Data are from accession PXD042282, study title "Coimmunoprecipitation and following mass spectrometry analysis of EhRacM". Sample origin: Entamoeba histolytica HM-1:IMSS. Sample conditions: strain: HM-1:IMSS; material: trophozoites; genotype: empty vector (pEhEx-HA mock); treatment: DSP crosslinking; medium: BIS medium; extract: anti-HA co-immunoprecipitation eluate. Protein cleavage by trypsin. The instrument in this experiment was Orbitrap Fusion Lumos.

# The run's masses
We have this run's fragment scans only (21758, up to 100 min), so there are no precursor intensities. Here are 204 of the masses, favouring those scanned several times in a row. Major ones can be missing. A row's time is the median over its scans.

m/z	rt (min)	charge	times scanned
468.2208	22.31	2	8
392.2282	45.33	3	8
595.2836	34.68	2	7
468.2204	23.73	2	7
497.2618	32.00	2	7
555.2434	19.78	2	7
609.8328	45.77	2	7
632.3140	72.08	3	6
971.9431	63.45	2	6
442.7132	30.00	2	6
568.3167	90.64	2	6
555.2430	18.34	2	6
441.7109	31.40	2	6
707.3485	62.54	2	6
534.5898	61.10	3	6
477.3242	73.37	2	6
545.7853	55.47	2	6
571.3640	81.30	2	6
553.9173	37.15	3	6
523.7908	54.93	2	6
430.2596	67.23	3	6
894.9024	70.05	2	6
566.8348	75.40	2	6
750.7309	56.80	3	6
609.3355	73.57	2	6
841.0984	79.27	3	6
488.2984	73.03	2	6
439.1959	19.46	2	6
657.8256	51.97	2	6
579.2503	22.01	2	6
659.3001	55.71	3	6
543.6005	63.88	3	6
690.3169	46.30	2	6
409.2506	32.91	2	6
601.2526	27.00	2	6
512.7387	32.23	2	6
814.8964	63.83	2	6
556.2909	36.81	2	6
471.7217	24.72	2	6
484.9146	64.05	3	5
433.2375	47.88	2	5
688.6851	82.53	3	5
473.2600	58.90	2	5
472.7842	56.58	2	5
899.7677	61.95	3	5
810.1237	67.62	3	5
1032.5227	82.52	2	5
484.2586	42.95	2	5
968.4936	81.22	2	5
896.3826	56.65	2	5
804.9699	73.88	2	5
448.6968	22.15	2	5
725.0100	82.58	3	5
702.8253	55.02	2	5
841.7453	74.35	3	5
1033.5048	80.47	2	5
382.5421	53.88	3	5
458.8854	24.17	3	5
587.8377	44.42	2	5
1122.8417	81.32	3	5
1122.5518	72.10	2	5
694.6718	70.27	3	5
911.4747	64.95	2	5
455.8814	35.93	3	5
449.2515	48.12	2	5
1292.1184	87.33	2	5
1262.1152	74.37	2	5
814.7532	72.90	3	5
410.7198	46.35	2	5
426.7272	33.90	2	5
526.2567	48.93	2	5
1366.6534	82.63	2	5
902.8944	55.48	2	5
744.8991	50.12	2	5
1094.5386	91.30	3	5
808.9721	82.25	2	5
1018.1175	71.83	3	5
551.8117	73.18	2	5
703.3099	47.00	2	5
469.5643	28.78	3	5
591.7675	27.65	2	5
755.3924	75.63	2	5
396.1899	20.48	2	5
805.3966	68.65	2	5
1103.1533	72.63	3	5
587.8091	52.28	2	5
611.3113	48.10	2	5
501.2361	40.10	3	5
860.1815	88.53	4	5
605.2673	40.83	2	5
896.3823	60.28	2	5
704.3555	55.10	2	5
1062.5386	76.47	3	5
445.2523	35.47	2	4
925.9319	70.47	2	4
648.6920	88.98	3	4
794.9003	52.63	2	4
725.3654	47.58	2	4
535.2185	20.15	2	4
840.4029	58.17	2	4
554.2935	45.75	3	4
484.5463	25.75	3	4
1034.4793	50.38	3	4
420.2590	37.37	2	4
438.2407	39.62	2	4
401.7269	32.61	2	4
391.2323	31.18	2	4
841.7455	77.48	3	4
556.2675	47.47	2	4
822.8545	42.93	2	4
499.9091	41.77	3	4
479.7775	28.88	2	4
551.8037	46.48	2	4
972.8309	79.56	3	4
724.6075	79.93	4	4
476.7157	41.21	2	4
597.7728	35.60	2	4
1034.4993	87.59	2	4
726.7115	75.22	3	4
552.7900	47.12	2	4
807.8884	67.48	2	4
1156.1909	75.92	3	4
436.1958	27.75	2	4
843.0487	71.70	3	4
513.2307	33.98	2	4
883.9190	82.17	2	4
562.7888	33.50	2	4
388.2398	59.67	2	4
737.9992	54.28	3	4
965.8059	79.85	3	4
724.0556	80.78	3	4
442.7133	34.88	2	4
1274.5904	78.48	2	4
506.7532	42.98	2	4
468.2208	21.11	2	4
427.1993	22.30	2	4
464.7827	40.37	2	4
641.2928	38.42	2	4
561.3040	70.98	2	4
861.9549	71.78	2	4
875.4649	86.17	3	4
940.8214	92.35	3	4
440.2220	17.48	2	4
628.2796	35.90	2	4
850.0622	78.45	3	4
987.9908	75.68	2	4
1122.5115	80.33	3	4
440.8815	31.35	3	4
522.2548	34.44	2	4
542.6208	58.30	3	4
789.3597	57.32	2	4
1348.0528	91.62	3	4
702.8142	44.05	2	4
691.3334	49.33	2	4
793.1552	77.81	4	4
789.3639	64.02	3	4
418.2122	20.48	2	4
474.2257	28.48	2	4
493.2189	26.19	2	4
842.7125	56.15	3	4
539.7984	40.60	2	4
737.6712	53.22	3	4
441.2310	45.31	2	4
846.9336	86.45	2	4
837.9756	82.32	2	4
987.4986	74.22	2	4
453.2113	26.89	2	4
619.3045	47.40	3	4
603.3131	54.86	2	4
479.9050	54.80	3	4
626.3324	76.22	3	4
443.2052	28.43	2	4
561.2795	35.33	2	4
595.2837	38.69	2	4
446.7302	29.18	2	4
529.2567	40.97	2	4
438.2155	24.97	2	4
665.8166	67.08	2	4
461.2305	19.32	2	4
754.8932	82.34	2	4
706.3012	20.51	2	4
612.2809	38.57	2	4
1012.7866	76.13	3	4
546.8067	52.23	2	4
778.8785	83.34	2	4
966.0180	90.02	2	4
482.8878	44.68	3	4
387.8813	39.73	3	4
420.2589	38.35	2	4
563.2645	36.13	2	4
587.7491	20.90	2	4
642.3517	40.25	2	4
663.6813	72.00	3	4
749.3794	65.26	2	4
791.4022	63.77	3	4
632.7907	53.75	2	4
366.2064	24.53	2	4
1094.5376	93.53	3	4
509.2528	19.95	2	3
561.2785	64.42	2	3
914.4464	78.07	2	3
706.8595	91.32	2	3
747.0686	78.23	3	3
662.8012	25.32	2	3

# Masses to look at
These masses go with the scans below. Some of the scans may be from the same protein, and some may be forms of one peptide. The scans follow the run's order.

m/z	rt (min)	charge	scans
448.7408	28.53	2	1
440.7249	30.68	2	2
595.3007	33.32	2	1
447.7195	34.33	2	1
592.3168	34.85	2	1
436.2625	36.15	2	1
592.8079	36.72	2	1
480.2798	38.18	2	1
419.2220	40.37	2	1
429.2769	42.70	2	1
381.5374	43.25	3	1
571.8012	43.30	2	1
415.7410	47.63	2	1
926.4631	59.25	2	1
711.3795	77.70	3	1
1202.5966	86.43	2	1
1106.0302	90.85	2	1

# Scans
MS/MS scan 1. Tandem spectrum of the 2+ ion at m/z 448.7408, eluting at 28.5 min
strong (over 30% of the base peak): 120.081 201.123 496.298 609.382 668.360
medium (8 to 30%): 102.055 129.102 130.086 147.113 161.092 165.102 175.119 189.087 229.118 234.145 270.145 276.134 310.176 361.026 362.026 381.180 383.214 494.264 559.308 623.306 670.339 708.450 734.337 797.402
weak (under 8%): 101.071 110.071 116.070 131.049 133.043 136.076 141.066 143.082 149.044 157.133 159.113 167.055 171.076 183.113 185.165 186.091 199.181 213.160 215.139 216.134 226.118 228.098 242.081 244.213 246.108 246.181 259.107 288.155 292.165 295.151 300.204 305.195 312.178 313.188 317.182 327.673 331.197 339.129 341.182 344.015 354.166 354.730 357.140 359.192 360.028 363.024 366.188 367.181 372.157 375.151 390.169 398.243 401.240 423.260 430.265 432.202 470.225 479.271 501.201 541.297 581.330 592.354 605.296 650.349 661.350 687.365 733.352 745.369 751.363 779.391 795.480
Possible peptides:
  VESGTIYK (99%)
Assignments: 102.055 immonium E, 129.102 y1-H2O, 130.086 y1-NH3, 136.076 immonium Y, 147.113 y1, 201.123 a2, 228.098 int(SGT-H2O), 229.118 b2, 246.108 int(SGT), 288.155 a3, 292.165 y2-H2O, 310.176 y2, 359.192 int(SGTI), 375.151 int(ESGT), 423.260 y3, 581.330 y5, 650.349 y6-H2O, 668.360 y6, 779.391 y7-H2O, 797.402 y7
Probable co-eluting peptide: FQEIM(ox)SK [z=2] - 234.145 y2, 276.134 b2, 381.180 y3, 494.264 y4, 623.306 y5, 751.363 y6

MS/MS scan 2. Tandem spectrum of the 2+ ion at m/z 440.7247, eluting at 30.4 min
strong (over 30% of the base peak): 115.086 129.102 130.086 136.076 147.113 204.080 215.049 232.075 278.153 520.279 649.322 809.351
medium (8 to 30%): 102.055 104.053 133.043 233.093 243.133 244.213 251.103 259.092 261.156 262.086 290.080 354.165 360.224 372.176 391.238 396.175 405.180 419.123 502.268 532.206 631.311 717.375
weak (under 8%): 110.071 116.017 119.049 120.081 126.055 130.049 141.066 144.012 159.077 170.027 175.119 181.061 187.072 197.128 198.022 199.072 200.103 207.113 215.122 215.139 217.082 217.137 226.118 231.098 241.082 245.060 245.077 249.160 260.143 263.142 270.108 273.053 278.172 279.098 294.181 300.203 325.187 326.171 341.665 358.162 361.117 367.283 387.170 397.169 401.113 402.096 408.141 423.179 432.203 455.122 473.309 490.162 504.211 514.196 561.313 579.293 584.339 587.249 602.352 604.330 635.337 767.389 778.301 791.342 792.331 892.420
Possible peptides:
  YDEIVNK (98%)
Assignments: 102.055 immonium E, 129.102 y1-H2O, 130.086 y1-NH3, 136.076 immonium Y, 147.113 y1, 251.103 a2, 261.156 y2, 279.098 b2, 358.162 int(DEI), 360.224 y3, 408.141 b3, 473.309 y4, 584.339 y5-H2O, 602.352 y5, 717.375 y6
Probable co-eluting peptide: AC(cam)EELMK [z=2] - 232.075 b2, 278.153 y2, 361.117 b3, 391.238 y3, 490.162 b4, 520.279 y4, 649.322 y5, 809.351 y6

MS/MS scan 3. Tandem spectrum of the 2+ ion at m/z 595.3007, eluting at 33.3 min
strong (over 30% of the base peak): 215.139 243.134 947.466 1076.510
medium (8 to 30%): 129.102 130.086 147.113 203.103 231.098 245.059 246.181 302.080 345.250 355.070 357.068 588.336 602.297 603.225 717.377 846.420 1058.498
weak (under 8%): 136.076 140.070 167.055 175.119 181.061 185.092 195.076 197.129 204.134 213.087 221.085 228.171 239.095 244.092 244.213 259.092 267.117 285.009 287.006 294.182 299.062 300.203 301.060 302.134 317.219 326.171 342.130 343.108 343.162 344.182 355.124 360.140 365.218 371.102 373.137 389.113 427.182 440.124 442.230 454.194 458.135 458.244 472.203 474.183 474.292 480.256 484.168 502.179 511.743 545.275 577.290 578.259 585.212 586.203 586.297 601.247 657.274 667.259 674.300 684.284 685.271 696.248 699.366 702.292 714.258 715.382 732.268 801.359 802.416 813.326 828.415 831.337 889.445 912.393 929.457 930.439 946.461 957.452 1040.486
Possible peptides:
  IETEENEVVK (99%)
Assignments: 129.102 y1-H2O, 130.086 y1-NH3, 147.113 y1, 203.103 int(ET-CO), 213.087 int(ET-H2O), 215.139 a2, 228.171 y2-H2O, 231.098 int(ET), 243.134 b2, 244.092 int(EN), 246.181 y2, 259.092 int(EE), 326.171 b3-H2O, 342.130 int(ETE-H2O), 343.162 int(NEV), 344.182 b3, 345.250 y3, 355.124 int(EEN-H2O), 360.140 int(ETE), 373.137 int(EEN), 442.230 int(NEVV), 472.203 int(ENEV), 474.183 int(TEEN), 474.292 y4, 502.179 int(EENE), 586.297 precursor-H2O^2, 588.336 y5, 699.366 y6-H2O, 717.377 y6, 828.415 y7-H2O, 846.420 y7, 929.457 y8-H2O, 930.439 y8-NH3, 947.466 y8, 1058.498 y9-H2O, 1076.510 y9

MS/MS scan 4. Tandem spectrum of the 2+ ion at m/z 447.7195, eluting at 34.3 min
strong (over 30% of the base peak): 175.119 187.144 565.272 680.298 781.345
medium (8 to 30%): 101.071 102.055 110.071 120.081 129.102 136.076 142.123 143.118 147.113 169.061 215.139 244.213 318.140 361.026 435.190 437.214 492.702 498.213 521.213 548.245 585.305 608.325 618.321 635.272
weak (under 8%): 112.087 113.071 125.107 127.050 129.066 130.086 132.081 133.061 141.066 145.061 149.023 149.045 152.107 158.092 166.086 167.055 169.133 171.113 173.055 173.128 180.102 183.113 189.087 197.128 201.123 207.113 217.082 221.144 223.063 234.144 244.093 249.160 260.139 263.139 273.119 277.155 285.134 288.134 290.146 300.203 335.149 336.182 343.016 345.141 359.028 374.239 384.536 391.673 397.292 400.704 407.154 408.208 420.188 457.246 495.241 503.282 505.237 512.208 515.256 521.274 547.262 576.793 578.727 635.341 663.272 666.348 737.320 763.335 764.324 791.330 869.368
Possible peptides:
  ITDQFDR (99%)
Assignments: 101.071 immonium Q, 112.087 immonium R-NH3, 120.081 immonium F, 158.092 y1-NH3, 175.119 y1, 187.144 a2, 189.087 int(TD-CO), 197.128 b2-H2O, 215.139 b2, 217.082 int(TD), 244.093 int(DQ), 273.119 y2-NH3, 290.146 y2, 345.141 int(TDQ), 420.188 y3-NH3, 437.214 y3, 547.262 y4-H2O, 548.245 y4-NH3, 565.272 y4, 663.272 y5-NH3, 680.298 y5, 763.335 y6-H2O, 764.324 y6-NH3, 781.345 y6

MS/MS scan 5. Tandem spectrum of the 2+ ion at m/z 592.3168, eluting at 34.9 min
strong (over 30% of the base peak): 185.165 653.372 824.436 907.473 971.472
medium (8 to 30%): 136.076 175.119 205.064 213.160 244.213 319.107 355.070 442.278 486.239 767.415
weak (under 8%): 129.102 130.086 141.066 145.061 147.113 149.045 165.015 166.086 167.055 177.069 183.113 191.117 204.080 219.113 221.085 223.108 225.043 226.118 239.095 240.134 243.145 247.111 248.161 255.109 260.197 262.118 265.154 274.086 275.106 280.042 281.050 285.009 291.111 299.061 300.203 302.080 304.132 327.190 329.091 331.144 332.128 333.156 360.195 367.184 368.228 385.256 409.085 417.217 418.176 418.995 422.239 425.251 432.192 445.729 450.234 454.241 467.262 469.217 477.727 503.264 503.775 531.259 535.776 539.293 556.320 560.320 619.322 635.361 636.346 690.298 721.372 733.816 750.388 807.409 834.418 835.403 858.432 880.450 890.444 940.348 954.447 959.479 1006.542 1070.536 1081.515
Possible peptides:
  LVM(ox)GNPNGPIR (99%)
Assignments: 175.119 y1, 177.069 int(M(ox)G-CO), 185.165 a2, 205.064 int(M(ox)G), 213.160 b2, 247.111 int(VM(ox)), 304.132 int(VM(ox)G), 319.107 int(M(ox)GN), 327.190 y6^2, 360.195 b3, 368.228 y3-NH3, 385.256 y3, 417.217 b4, 418.176 int(VM(ox)GN), 425.251 y4-NH3, 442.278 y4, 454.241 y9-CH4SO^2, 467.262 b5-CH4SO, 477.727 y9-NH3^2, 486.239 y9^2, 503.264 a5, 503.775 y10-CH4SO^2, 531.259 b5, 535.776 y10^2, 539.293 y5-NH3, 556.320 y5, 560.320 precursor-CH4SO^2, 636.346 y6-NH3, 653.372 y6, 750.388 y7-NH3, 767.415 y7, 807.409 y8-NH3, 824.436 y8, 907.473 y9-CH4SO, 954.447 y9-NH3, 971.472 y9, 1006.542 y10-CH4SO, 1070.536 y10

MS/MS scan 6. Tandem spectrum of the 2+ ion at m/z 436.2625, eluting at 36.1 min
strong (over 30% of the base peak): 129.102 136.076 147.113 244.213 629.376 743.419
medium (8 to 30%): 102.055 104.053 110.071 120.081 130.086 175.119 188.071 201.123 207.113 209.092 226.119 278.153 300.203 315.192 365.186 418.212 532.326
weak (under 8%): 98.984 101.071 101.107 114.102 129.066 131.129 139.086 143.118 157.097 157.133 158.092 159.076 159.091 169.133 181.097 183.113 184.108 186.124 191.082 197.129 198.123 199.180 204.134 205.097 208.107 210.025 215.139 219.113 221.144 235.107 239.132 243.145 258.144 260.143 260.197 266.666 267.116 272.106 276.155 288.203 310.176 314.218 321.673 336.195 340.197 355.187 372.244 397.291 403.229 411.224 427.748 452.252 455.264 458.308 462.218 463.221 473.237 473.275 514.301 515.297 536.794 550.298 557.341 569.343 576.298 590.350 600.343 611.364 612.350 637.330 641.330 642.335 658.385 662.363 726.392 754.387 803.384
Possible peptides:
  KNPPFLR (98%)
Assignments: 101.107 a1, 120.081 immonium F, 158.092 y1-NH3, 175.119 y1, 226.119 b2-NH3, 243.145 b2, 266.666 y4^2, 288.203 y2, 315.192 y5^2, 340.197 b3, 427.748 precursor-NH3^2, 455.264 int(PPFL), 515.297 y4-NH3, 532.326 y4, 612.350 y5-NH3, 629.376 y5, 726.392 y6-NH3, 743.419 y6

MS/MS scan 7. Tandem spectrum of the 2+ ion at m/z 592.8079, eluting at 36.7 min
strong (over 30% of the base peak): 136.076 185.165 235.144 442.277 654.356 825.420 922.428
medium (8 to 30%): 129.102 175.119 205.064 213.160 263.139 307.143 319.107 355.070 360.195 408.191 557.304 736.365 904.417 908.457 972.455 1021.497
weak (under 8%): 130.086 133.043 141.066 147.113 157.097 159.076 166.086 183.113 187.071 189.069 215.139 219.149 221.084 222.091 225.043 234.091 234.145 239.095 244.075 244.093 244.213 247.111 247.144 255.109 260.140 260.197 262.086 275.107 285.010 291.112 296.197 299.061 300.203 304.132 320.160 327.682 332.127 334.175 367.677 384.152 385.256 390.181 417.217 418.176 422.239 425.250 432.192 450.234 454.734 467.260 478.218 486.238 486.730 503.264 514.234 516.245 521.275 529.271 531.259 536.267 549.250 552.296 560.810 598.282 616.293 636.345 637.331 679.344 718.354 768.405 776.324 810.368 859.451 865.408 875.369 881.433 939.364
Relative to scan 5, the neutral mass is about 0.98 Da heavier. Shared peaks include that scan's b2, b3, b4, b5, y1, y3 and y4. Shifted by that mass, divided by the ion's charge: that scan's y5 to 557.304, y6 to 654.356, y6^2 to 327.682, y7 to 768.405, y8 to 825.420.
Possible peptides:
  LVM(ox)GNPN(deam)GPIR (99%)
Assignments: 175.119 y1, 185.165 a2, 213.160 b2, 296.197 b3-CH4SO, 304.132 int(VM(ox)G), 319.107 int(M(ox)GN), 327.682 y6^2, 360.195 b3, 384.152 int(GNPN(deam)), 385.256 y3, 417.217 b4, 418.176 int(VM(ox)GN), 425.250 y4-NH3, 442.277 y4, 454.734 y9-CH4SO^2, 467.260 b5-CH4SO, 478.218 y9-NH3^2, 486.730 y9^2, 503.264 a5, 514.234 b5-NH3, 531.259 b5, 536.267 y10^2, 557.304 y5, 560.810 precursor-CH4SO^2, 637.331 y6-NH3, 654.356 y6, 679.344 b7-CH4SO, 736.365 b8-CH4SO, 768.405 y7, 825.420 y8, 908.457 y9-CH4SO, 972.455 y9

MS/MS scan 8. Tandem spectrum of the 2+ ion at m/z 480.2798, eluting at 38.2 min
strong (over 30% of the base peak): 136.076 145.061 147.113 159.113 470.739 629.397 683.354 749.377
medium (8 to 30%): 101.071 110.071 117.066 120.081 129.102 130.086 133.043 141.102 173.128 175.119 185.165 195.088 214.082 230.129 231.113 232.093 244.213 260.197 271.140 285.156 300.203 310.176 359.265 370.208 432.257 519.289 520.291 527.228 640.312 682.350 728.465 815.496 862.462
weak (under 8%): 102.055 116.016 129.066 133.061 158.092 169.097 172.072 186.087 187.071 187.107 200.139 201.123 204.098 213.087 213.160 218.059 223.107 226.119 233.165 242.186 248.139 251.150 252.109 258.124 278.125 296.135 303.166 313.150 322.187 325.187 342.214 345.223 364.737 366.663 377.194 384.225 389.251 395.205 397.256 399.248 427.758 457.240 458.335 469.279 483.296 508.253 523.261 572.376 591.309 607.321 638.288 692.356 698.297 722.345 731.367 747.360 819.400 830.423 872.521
Possible peptides:
  SGSVGNVVIK (99%)
Assignments: 117.066 a2, 129.102 y1-H2O, 130.086 y1-NH3, 145.061 b2, 147.113 y1, 204.098 a3, 214.082 b3-H2O, 232.093 b3, 242.186 y2-H2O, 260.197 y2, 271.140 int(VGN), 313.150 b4-H2O, 359.265 y3, 364.737 y7^2, 370.208 int(VGNV), 399.248 y8-H2O^2, 427.758 y9-H2O^2, 458.335 y4, 572.376 y5, 629.397 y6, 682.350 b8-H2O, 728.465 y7, 815.496 y8, 872.521 y9
Probable co-eluting peptide: VLGTSDTLR [z=2] - 175.119 y1, 213.160 b2, 389.251 y3, 591.309 y5, 692.356 y6, 749.377 y7, 862.462 y8

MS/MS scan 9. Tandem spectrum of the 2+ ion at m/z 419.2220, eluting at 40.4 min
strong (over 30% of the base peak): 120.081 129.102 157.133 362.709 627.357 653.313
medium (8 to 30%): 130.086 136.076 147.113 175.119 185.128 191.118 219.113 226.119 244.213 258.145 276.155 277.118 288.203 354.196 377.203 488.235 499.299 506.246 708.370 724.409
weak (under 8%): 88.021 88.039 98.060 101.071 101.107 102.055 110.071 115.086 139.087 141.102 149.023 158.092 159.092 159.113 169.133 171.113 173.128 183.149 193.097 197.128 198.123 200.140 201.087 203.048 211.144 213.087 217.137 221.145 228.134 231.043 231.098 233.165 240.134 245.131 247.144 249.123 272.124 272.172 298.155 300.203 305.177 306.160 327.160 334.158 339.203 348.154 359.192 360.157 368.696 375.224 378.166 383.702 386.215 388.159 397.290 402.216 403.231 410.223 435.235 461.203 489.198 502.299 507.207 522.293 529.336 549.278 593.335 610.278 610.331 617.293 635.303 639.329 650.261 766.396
Possible peptides:
  ALFETEK (98%)
Assignments: 101.107 immonium K, 102.055 immonium E, 120.081 immonium F, 129.102 y1-H2O, 130.086 y1-NH3, 147.113 y1, 157.133 a2, 185.128 b2, 213.087 int(ET-H2O), 231.098 int(ET), 249.123 int(FE-CO), 258.145 y2-H2O, 276.155 y2, 277.118 int(FE), 327.160 y5^2, 359.192 y3-H2O, 360.157 int(FET-H2O), 377.203 y3, 378.166 int(FET), 383.702 y6^2, 488.235 y4-H2O, 506.246 y4, 507.207 int(FETE), 635.303 y5-H2O, 653.313 y5, 766.396 y6
Probable co-eluting peptide: LPQINPR [z=2] - 175.119 y1, 211.144 b2, 272.172 y2, 339.203 b3, 386.215 y3, 499.299 y4, 627.357 y5, 724.409 y6

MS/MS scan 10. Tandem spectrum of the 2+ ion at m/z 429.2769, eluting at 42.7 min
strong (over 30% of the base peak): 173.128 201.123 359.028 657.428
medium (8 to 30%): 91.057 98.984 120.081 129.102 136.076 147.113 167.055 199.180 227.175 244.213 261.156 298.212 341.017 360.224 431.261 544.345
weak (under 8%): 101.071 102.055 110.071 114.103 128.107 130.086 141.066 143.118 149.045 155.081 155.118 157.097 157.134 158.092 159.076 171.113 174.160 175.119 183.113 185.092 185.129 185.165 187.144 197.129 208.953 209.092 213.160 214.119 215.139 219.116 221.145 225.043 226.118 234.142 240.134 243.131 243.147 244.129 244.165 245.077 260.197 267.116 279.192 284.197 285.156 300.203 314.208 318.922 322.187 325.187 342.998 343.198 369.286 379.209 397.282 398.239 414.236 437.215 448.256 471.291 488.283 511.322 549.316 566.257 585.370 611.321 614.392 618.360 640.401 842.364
Possible peptides:
  TVIIAVNK (99%)
Assignments: 129.102 y1-H2O, 130.086 y1-NH3, 143.118 int(AV-CO), 147.113 y1, 157.134 int(IA-CO), 171.113 int(AV), 173.128 a2, 183.113 b2-H2O, 185.129 int(IA), 185.165 int(VI-CO), 199.180 int(II-CO), 201.123 b2, 213.160 int(VI), 214.119 int(VN), 227.175 int(II), 243.147 y2-H2O, 244.129 y2-NH3, 261.156 y2, 284.197 int(IAV), 285.156 int(AVN), 298.212 int(IIA), 314.208 b3, 343.198 y3-NH3, 360.224 y3, 397.282 int(VIIA), 398.239 int(IAVN), 414.236 y4-NH3, 431.261 y4, 544.345 y5, 640.401 y6-NH3, 657.428 y6

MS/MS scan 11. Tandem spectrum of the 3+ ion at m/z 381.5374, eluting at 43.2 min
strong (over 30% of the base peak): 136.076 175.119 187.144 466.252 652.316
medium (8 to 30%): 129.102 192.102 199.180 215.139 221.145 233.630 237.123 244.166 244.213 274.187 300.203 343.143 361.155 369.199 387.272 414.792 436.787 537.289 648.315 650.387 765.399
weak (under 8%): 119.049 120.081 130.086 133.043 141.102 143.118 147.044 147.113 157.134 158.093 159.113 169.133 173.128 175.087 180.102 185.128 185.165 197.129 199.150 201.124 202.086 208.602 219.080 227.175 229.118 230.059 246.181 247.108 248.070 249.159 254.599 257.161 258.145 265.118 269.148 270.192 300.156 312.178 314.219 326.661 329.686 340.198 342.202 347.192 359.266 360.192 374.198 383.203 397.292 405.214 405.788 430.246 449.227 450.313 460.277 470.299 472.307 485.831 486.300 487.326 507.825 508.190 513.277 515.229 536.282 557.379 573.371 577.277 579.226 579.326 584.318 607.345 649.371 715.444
Possible peptides:
  YTILDAPGHR (99%)
Assignments: 136.076 immonium Y, 158.093 y1-NH3, 175.119 y1, 187.144 int(TI-CO), 197.129 int(TI-H2O), 199.180 int(IL-CO), 201.124 int(LD-CO), 215.139 int(TI), 227.175 int(IL), 229.118 int(LD), 233.630 y4^2, 237.123 a2, 247.108 b2-H2O, 265.118 b2, 269.148 y5^2, 300.156 int(LDA), 312.178 y2, 326.661 y6^2, 342.202 int(ILD), 360.192 b3-H2O, 369.199 y3, 374.198 y7-H2O^2, 383.203 y7^2, 449.227 y4-NH3, 466.252 y4, 537.289 y5, 652.316 y6, 765.399 y7

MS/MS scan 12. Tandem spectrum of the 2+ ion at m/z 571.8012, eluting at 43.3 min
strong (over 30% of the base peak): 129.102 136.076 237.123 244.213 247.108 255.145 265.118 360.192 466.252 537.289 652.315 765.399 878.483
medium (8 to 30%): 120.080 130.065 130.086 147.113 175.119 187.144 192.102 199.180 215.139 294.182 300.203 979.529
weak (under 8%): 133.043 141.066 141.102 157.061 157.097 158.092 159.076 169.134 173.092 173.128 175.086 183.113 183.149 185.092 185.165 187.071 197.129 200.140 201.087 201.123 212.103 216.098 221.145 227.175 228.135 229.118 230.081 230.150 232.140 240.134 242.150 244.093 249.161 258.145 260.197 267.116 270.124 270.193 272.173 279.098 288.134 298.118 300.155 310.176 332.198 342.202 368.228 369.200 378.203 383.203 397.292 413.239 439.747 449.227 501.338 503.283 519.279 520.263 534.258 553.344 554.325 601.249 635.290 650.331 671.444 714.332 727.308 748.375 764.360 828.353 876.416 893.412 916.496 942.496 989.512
The same neutral mass as scan 11, at another charge and at about the same time. The peaks in common include scan 11's b2, y1, y3, y4, y5, y6, y7 and y7^2.
Possible peptides:
  YTILDAPGHR (99%)
Assignments: 136.076 immonium Y, 158.092 y1-NH3, 159.076 int(DA-CO), 175.119 y1, 187.071 int(DA), 187.144 int(TI-CO), 197.129 int(TI-H2O), 199.180 int(IL-CO), 201.123 int(LD-CO), 215.139 int(TI), 227.175 int(IL), 229.118 int(LD), 237.123 a2, 247.108 b2-H2O, 265.118 b2, 300.155 int(LDA), 342.202 int(ILD), 360.192 b3-H2O, 369.200 y3, 378.203 b3, 383.203 y7^2, 413.239 int(ILDA), 439.747 y8^2, 449.227 y4-NH3, 466.252 y4, 520.263 y5-NH3, 537.289 y5, 635.290 y6-NH3, 652.315 y6, 748.375 y7-NH3, 765.399 y7, 878.483 y8, 979.529 y9

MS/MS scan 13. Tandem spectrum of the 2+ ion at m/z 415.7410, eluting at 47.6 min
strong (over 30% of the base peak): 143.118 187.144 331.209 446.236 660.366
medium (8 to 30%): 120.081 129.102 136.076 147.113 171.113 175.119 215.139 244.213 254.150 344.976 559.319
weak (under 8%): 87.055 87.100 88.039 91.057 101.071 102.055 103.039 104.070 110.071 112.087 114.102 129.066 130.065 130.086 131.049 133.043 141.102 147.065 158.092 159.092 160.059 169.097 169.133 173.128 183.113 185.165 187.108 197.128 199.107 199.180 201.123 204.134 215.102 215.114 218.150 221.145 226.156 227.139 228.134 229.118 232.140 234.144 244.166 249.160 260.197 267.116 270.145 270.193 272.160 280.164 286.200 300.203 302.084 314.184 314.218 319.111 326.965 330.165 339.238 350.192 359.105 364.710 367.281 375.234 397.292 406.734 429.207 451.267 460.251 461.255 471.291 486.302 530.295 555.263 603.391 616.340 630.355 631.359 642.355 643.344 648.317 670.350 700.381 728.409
Possible peptides:
  GITIDVGR (99%)
Assignments: 88.039 immonium D, 112.087 immonium R-NH3, 143.118 a2, 158.092 y1-NH3, 171.113 b2, 175.119 y1, 187.108 int(DV-CO), 187.144 int(IT-CO), 197.128 int(IT-H2O), 201.123 int(ID-CO), 215.102 int(DV), 215.114 y2-NH3, 215.139 int(IT), 229.118 int(ID), 232.140 y2, 244.166 a3, 254.150 b3-H2O, 272.160 b3, 280.164 y5^2, 314.184 y3-NH3, 330.165 int(TID), 331.209 y3, 406.734 precursor-H2O^2, 429.207 y4-NH3, 446.236 y4, 559.319 y5, 642.355 y6-H2O, 643.344 y6-NH3, 660.366 y6

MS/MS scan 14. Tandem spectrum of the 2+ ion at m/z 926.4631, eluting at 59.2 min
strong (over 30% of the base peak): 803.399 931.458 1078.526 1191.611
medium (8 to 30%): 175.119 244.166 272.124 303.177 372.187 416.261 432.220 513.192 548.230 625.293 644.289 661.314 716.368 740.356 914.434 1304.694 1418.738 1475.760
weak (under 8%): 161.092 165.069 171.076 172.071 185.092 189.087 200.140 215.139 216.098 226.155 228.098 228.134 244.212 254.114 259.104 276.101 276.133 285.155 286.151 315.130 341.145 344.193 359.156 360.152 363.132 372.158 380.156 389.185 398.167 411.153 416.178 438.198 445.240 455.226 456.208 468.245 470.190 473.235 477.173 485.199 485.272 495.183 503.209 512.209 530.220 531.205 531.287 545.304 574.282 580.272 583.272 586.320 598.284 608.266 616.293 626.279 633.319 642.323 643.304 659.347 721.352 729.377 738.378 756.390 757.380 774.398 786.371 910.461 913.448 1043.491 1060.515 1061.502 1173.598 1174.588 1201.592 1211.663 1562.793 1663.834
Possible peptides:
  STTSGNILFQSGNIEQR (99%)
Assignments: 161.092 a2, 171.076 b2-H2O, 172.071 int(GN), 175.119 y1, 189.087 b2, 200.140 int(NI-CO), 216.098 int(QS), 228.134 int(NI), 259.104 int(SGN), 272.124 b3-H2O, 276.133 int(FQ), 285.155 int(GNI), 286.151 y2-NH3, 303.177 y2, 359.156 b4-H2O, 360.152 int(TSGN), 372.187 int(SGNI), 416.178 b5-H2O, 432.220 y3, 530.220 b6-H2O, 531.205 b6-NH3, 545.304 y4, 548.230 b6, 633.319 a7, 642.323 y5-NH3, 643.304 b7-H2O, 644.289 b7-NH3, 659.347 y5, 661.314 b7, 716.368 y6, 729.377 y13-H2O^2, 738.378 y13^2, 756.390 b8-H2O, 774.398 b8, 786.371 y7-NH3, 803.399 y7, 913.448 y8-H2O, 914.434 y8-NH3, 931.458 y8, 1060.515 y9-H2O, 1061.502 y9-NH3, 1078.526 y9, 1173.598 y10-H2O, 1174.588 y10-NH3, 1191.611 y10, 1304.694 y11, 1418.738 y12, 1475.760 y13, 1562.793 y14, 1663.834 y15

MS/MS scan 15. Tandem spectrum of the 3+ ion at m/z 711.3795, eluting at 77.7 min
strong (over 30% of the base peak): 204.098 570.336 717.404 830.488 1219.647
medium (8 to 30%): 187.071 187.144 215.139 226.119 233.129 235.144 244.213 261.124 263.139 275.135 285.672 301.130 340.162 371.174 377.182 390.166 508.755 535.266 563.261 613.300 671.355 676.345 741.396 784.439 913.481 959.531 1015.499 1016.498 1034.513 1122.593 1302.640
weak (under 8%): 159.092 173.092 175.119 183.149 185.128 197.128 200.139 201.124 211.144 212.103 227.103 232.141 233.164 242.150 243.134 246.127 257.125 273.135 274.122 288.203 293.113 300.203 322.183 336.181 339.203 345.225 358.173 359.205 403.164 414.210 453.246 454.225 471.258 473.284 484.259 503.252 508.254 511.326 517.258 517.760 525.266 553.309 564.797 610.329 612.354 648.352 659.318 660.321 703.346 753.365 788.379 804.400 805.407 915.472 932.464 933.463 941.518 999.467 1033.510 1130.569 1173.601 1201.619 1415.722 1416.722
Possible peptides:
  TAKPIC(cam)IEPYELFPQLGR (99%)
Assignments: 173.092 b2, 175.119 y1, 232.141 y2, 285.672 y5^2, 336.181 b6^2, 339.203 int(PQL), 345.225 y3, 359.205 y6^2, 371.174 int(PIC(cam)), 390.166 int(EPY), 403.164 int(C(cam)IE), 473.284 y4, 484.259 int(PIC(cam)I), 503.252 int(IEPY), 511.326 b5, 553.309 y5-NH3, 570.336 y5, 610.329 y10^2, 613.300 int(PIC(cam)IE), 671.355 b6, 717.404 y6, 784.439 b7, 830.488 y7, 913.481 b8, 941.518 y8-H2O, 959.531 y8, 1122.593 y9, 1173.601 b10, 1219.647 y10, 1302.640 b11, 1415.722 b12, 1416.722 b12 13C

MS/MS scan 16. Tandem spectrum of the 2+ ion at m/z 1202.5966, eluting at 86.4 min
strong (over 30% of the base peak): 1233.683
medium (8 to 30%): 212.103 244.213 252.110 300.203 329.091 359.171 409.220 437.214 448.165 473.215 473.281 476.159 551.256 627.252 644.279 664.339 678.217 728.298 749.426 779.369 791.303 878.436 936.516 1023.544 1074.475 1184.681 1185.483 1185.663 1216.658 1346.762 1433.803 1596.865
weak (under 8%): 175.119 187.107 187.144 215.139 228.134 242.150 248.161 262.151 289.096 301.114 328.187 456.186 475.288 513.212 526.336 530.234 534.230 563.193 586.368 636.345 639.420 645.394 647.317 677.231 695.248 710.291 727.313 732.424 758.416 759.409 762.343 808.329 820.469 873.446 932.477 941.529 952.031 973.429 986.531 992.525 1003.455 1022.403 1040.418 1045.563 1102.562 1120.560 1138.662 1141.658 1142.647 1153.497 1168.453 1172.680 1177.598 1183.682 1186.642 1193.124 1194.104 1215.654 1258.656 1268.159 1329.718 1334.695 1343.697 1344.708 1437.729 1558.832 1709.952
Possible peptides:
  QC(cam)GFSDIYSIPISGFSGLNLTK (99%)
Assignments: 248.161 y2, 289.096 b2, 329.091 b3-NH3, 475.288 y4, 476.159 b4-NH3, 563.193 b5-NH3, 645.394 y6, 677.231 b6-H2O, 678.217 b6-NH3, 695.248 b6, 732.424 y7, 791.303 b7-NH3, 808.329 b7, 936.516 y9, 1023.544 y10, 1040.418 b9-H2O, 1153.497 b10-H2O, 1216.658 y12-NH3, 1233.683 y12, 1346.762 y13, 1433.803 y14, 1596.865 y15, 1709.952 y16

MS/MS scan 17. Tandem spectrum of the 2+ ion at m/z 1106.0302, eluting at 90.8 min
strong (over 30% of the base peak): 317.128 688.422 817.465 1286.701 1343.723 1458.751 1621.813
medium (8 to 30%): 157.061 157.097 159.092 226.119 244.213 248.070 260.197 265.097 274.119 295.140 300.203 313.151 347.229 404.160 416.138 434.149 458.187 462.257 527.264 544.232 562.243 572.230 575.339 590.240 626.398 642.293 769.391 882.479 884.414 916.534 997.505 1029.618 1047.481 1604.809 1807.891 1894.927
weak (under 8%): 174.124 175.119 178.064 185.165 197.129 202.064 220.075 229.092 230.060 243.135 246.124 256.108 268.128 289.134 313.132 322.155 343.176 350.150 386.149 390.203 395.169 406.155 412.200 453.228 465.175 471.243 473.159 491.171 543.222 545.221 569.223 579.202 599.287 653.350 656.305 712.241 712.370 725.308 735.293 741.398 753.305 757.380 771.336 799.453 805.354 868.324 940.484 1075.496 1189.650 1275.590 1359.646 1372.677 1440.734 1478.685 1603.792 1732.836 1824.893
Possible peptides:
  GVC(cam)SWYDGPC(cam)LVELLDSIK (99%)
Assignments: 157.097 b2, 159.092 immonium W, 220.075 int(C(cam)S-CO), 230.060 int(C(cam)S-H2O), 243.135 int(EL), 246.124 int(SW-CO), 248.070 int(C(cam)S), 256.108 int(SW-H2O), 260.197 y2, 274.119 int(SW), 289.134 a3, 317.128 b3, 322.155 int(WY-CO), 347.229 y3, 350.150 int(WY), 386.149 b4-H2O, 404.160 b4, 416.138 int(C(cam)SW-H2O), 434.149 int(C(cam)SW), 462.257 y4, 465.175 int(WYD), 471.243 int(ELLD), 562.243 a5, 572.230 b5-H2O, 575.339 y5, 590.240 b5, 599.287 int(PC(cam)LVE), 688.422 y6, 712.370 int(PC(cam)LVEL), 725.308 a6, 735.293 b6-H2O, 753.305 b6, 799.453 y7-H2O, 817.465 y7, 868.324 b7, 916.534 y8, 1029.618 y9, 1189.650 y10, 1286.701 y11, 1343.723 y12, 1440.734 y13-H2O, 1458.751 y13, 1603.792 y14-H2O, 1604.809 y14-H2O 13C, 1621.813 y14, 1807.891 y15, 1894.927 y16

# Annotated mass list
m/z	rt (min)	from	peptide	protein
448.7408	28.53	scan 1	VESGTIYK	Guanine nucleotide regulatory protein, putative (C4LYP7)
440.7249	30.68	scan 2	YDEIVNK	Guanine nucleotide regulatory protein, putative (C4LYP7)
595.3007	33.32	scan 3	IETEENEVVK	Guanine nucleotide regulatory protein, putative (C4LYP7)
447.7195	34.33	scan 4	ITDQFDR	Guanine nucleotide regulatory protein, putative (C4LYP7)
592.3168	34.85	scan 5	LVM(ox)GNPNGPIR	Guanine nucleotide regulatory protein, putative (C4LYP7)
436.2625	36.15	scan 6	KNPPFLR	Guanine nucleotide regulatory protein, putative (C4LYP7)
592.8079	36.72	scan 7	LVM(ox)GNPN(deam)GPIR	Guanine nucleotide regulatory protein, putative (C4LYP7)
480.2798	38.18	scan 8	SGSVGNVVIK	Guanine nucleotide regulatory protein, putative (C4LYP7)
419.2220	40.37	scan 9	ALFETEK	Guanine nucleotide regulatory protein, putative (C4LYP7)
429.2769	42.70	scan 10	TVIIAVNK	Guanine nucleotide regulatory protein, putative (C4LYP7)
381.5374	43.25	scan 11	YTILDAPGHR	Guanine nucleotide regulatory protein, putative (C4LYP7)
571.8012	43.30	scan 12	YTILDAPGHR	Guanine nucleotide regulatory protein, putative (C4LYP7)
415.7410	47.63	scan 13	GITIDVGR	Guanine nucleotide regulatory protein, putative (C4LYP7)
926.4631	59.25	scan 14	STTSGNILFQSGNIEQR	Guanine nucleotide regulatory protein, putative (C4LYP7)
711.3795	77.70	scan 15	TAKPIC(cam)IEPYELFPQLGR	Guanine nucleotide regulatory protein, putative (C4LYP7)
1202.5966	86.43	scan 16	QC(cam)GFSDIYSIPISGFSGLNLTK	Guanine nucleotide regulatory protein, putative (C4LYP7)
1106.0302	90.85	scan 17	GVC(cam)SWYDGPC(cam)LVELLDSIK	Guanine nucleotide regulatory protein, putative (C4LYP7)

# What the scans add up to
- Scans 1, 2, 3, 4, 5, 6, 7, 8, 9, 10, 11, 12, 13, 14, 15, 16 and 17: 15 peptides of Guanine nucleotide regulatory protein, putative (EHI_004230, C4LYP7). These scans cover residues 50-59, 75-91, 124-138, 141-150, 201-208, 221-227, 234-255, 260-289, 309-316, 419-425 and 432-466 of its 488 residues.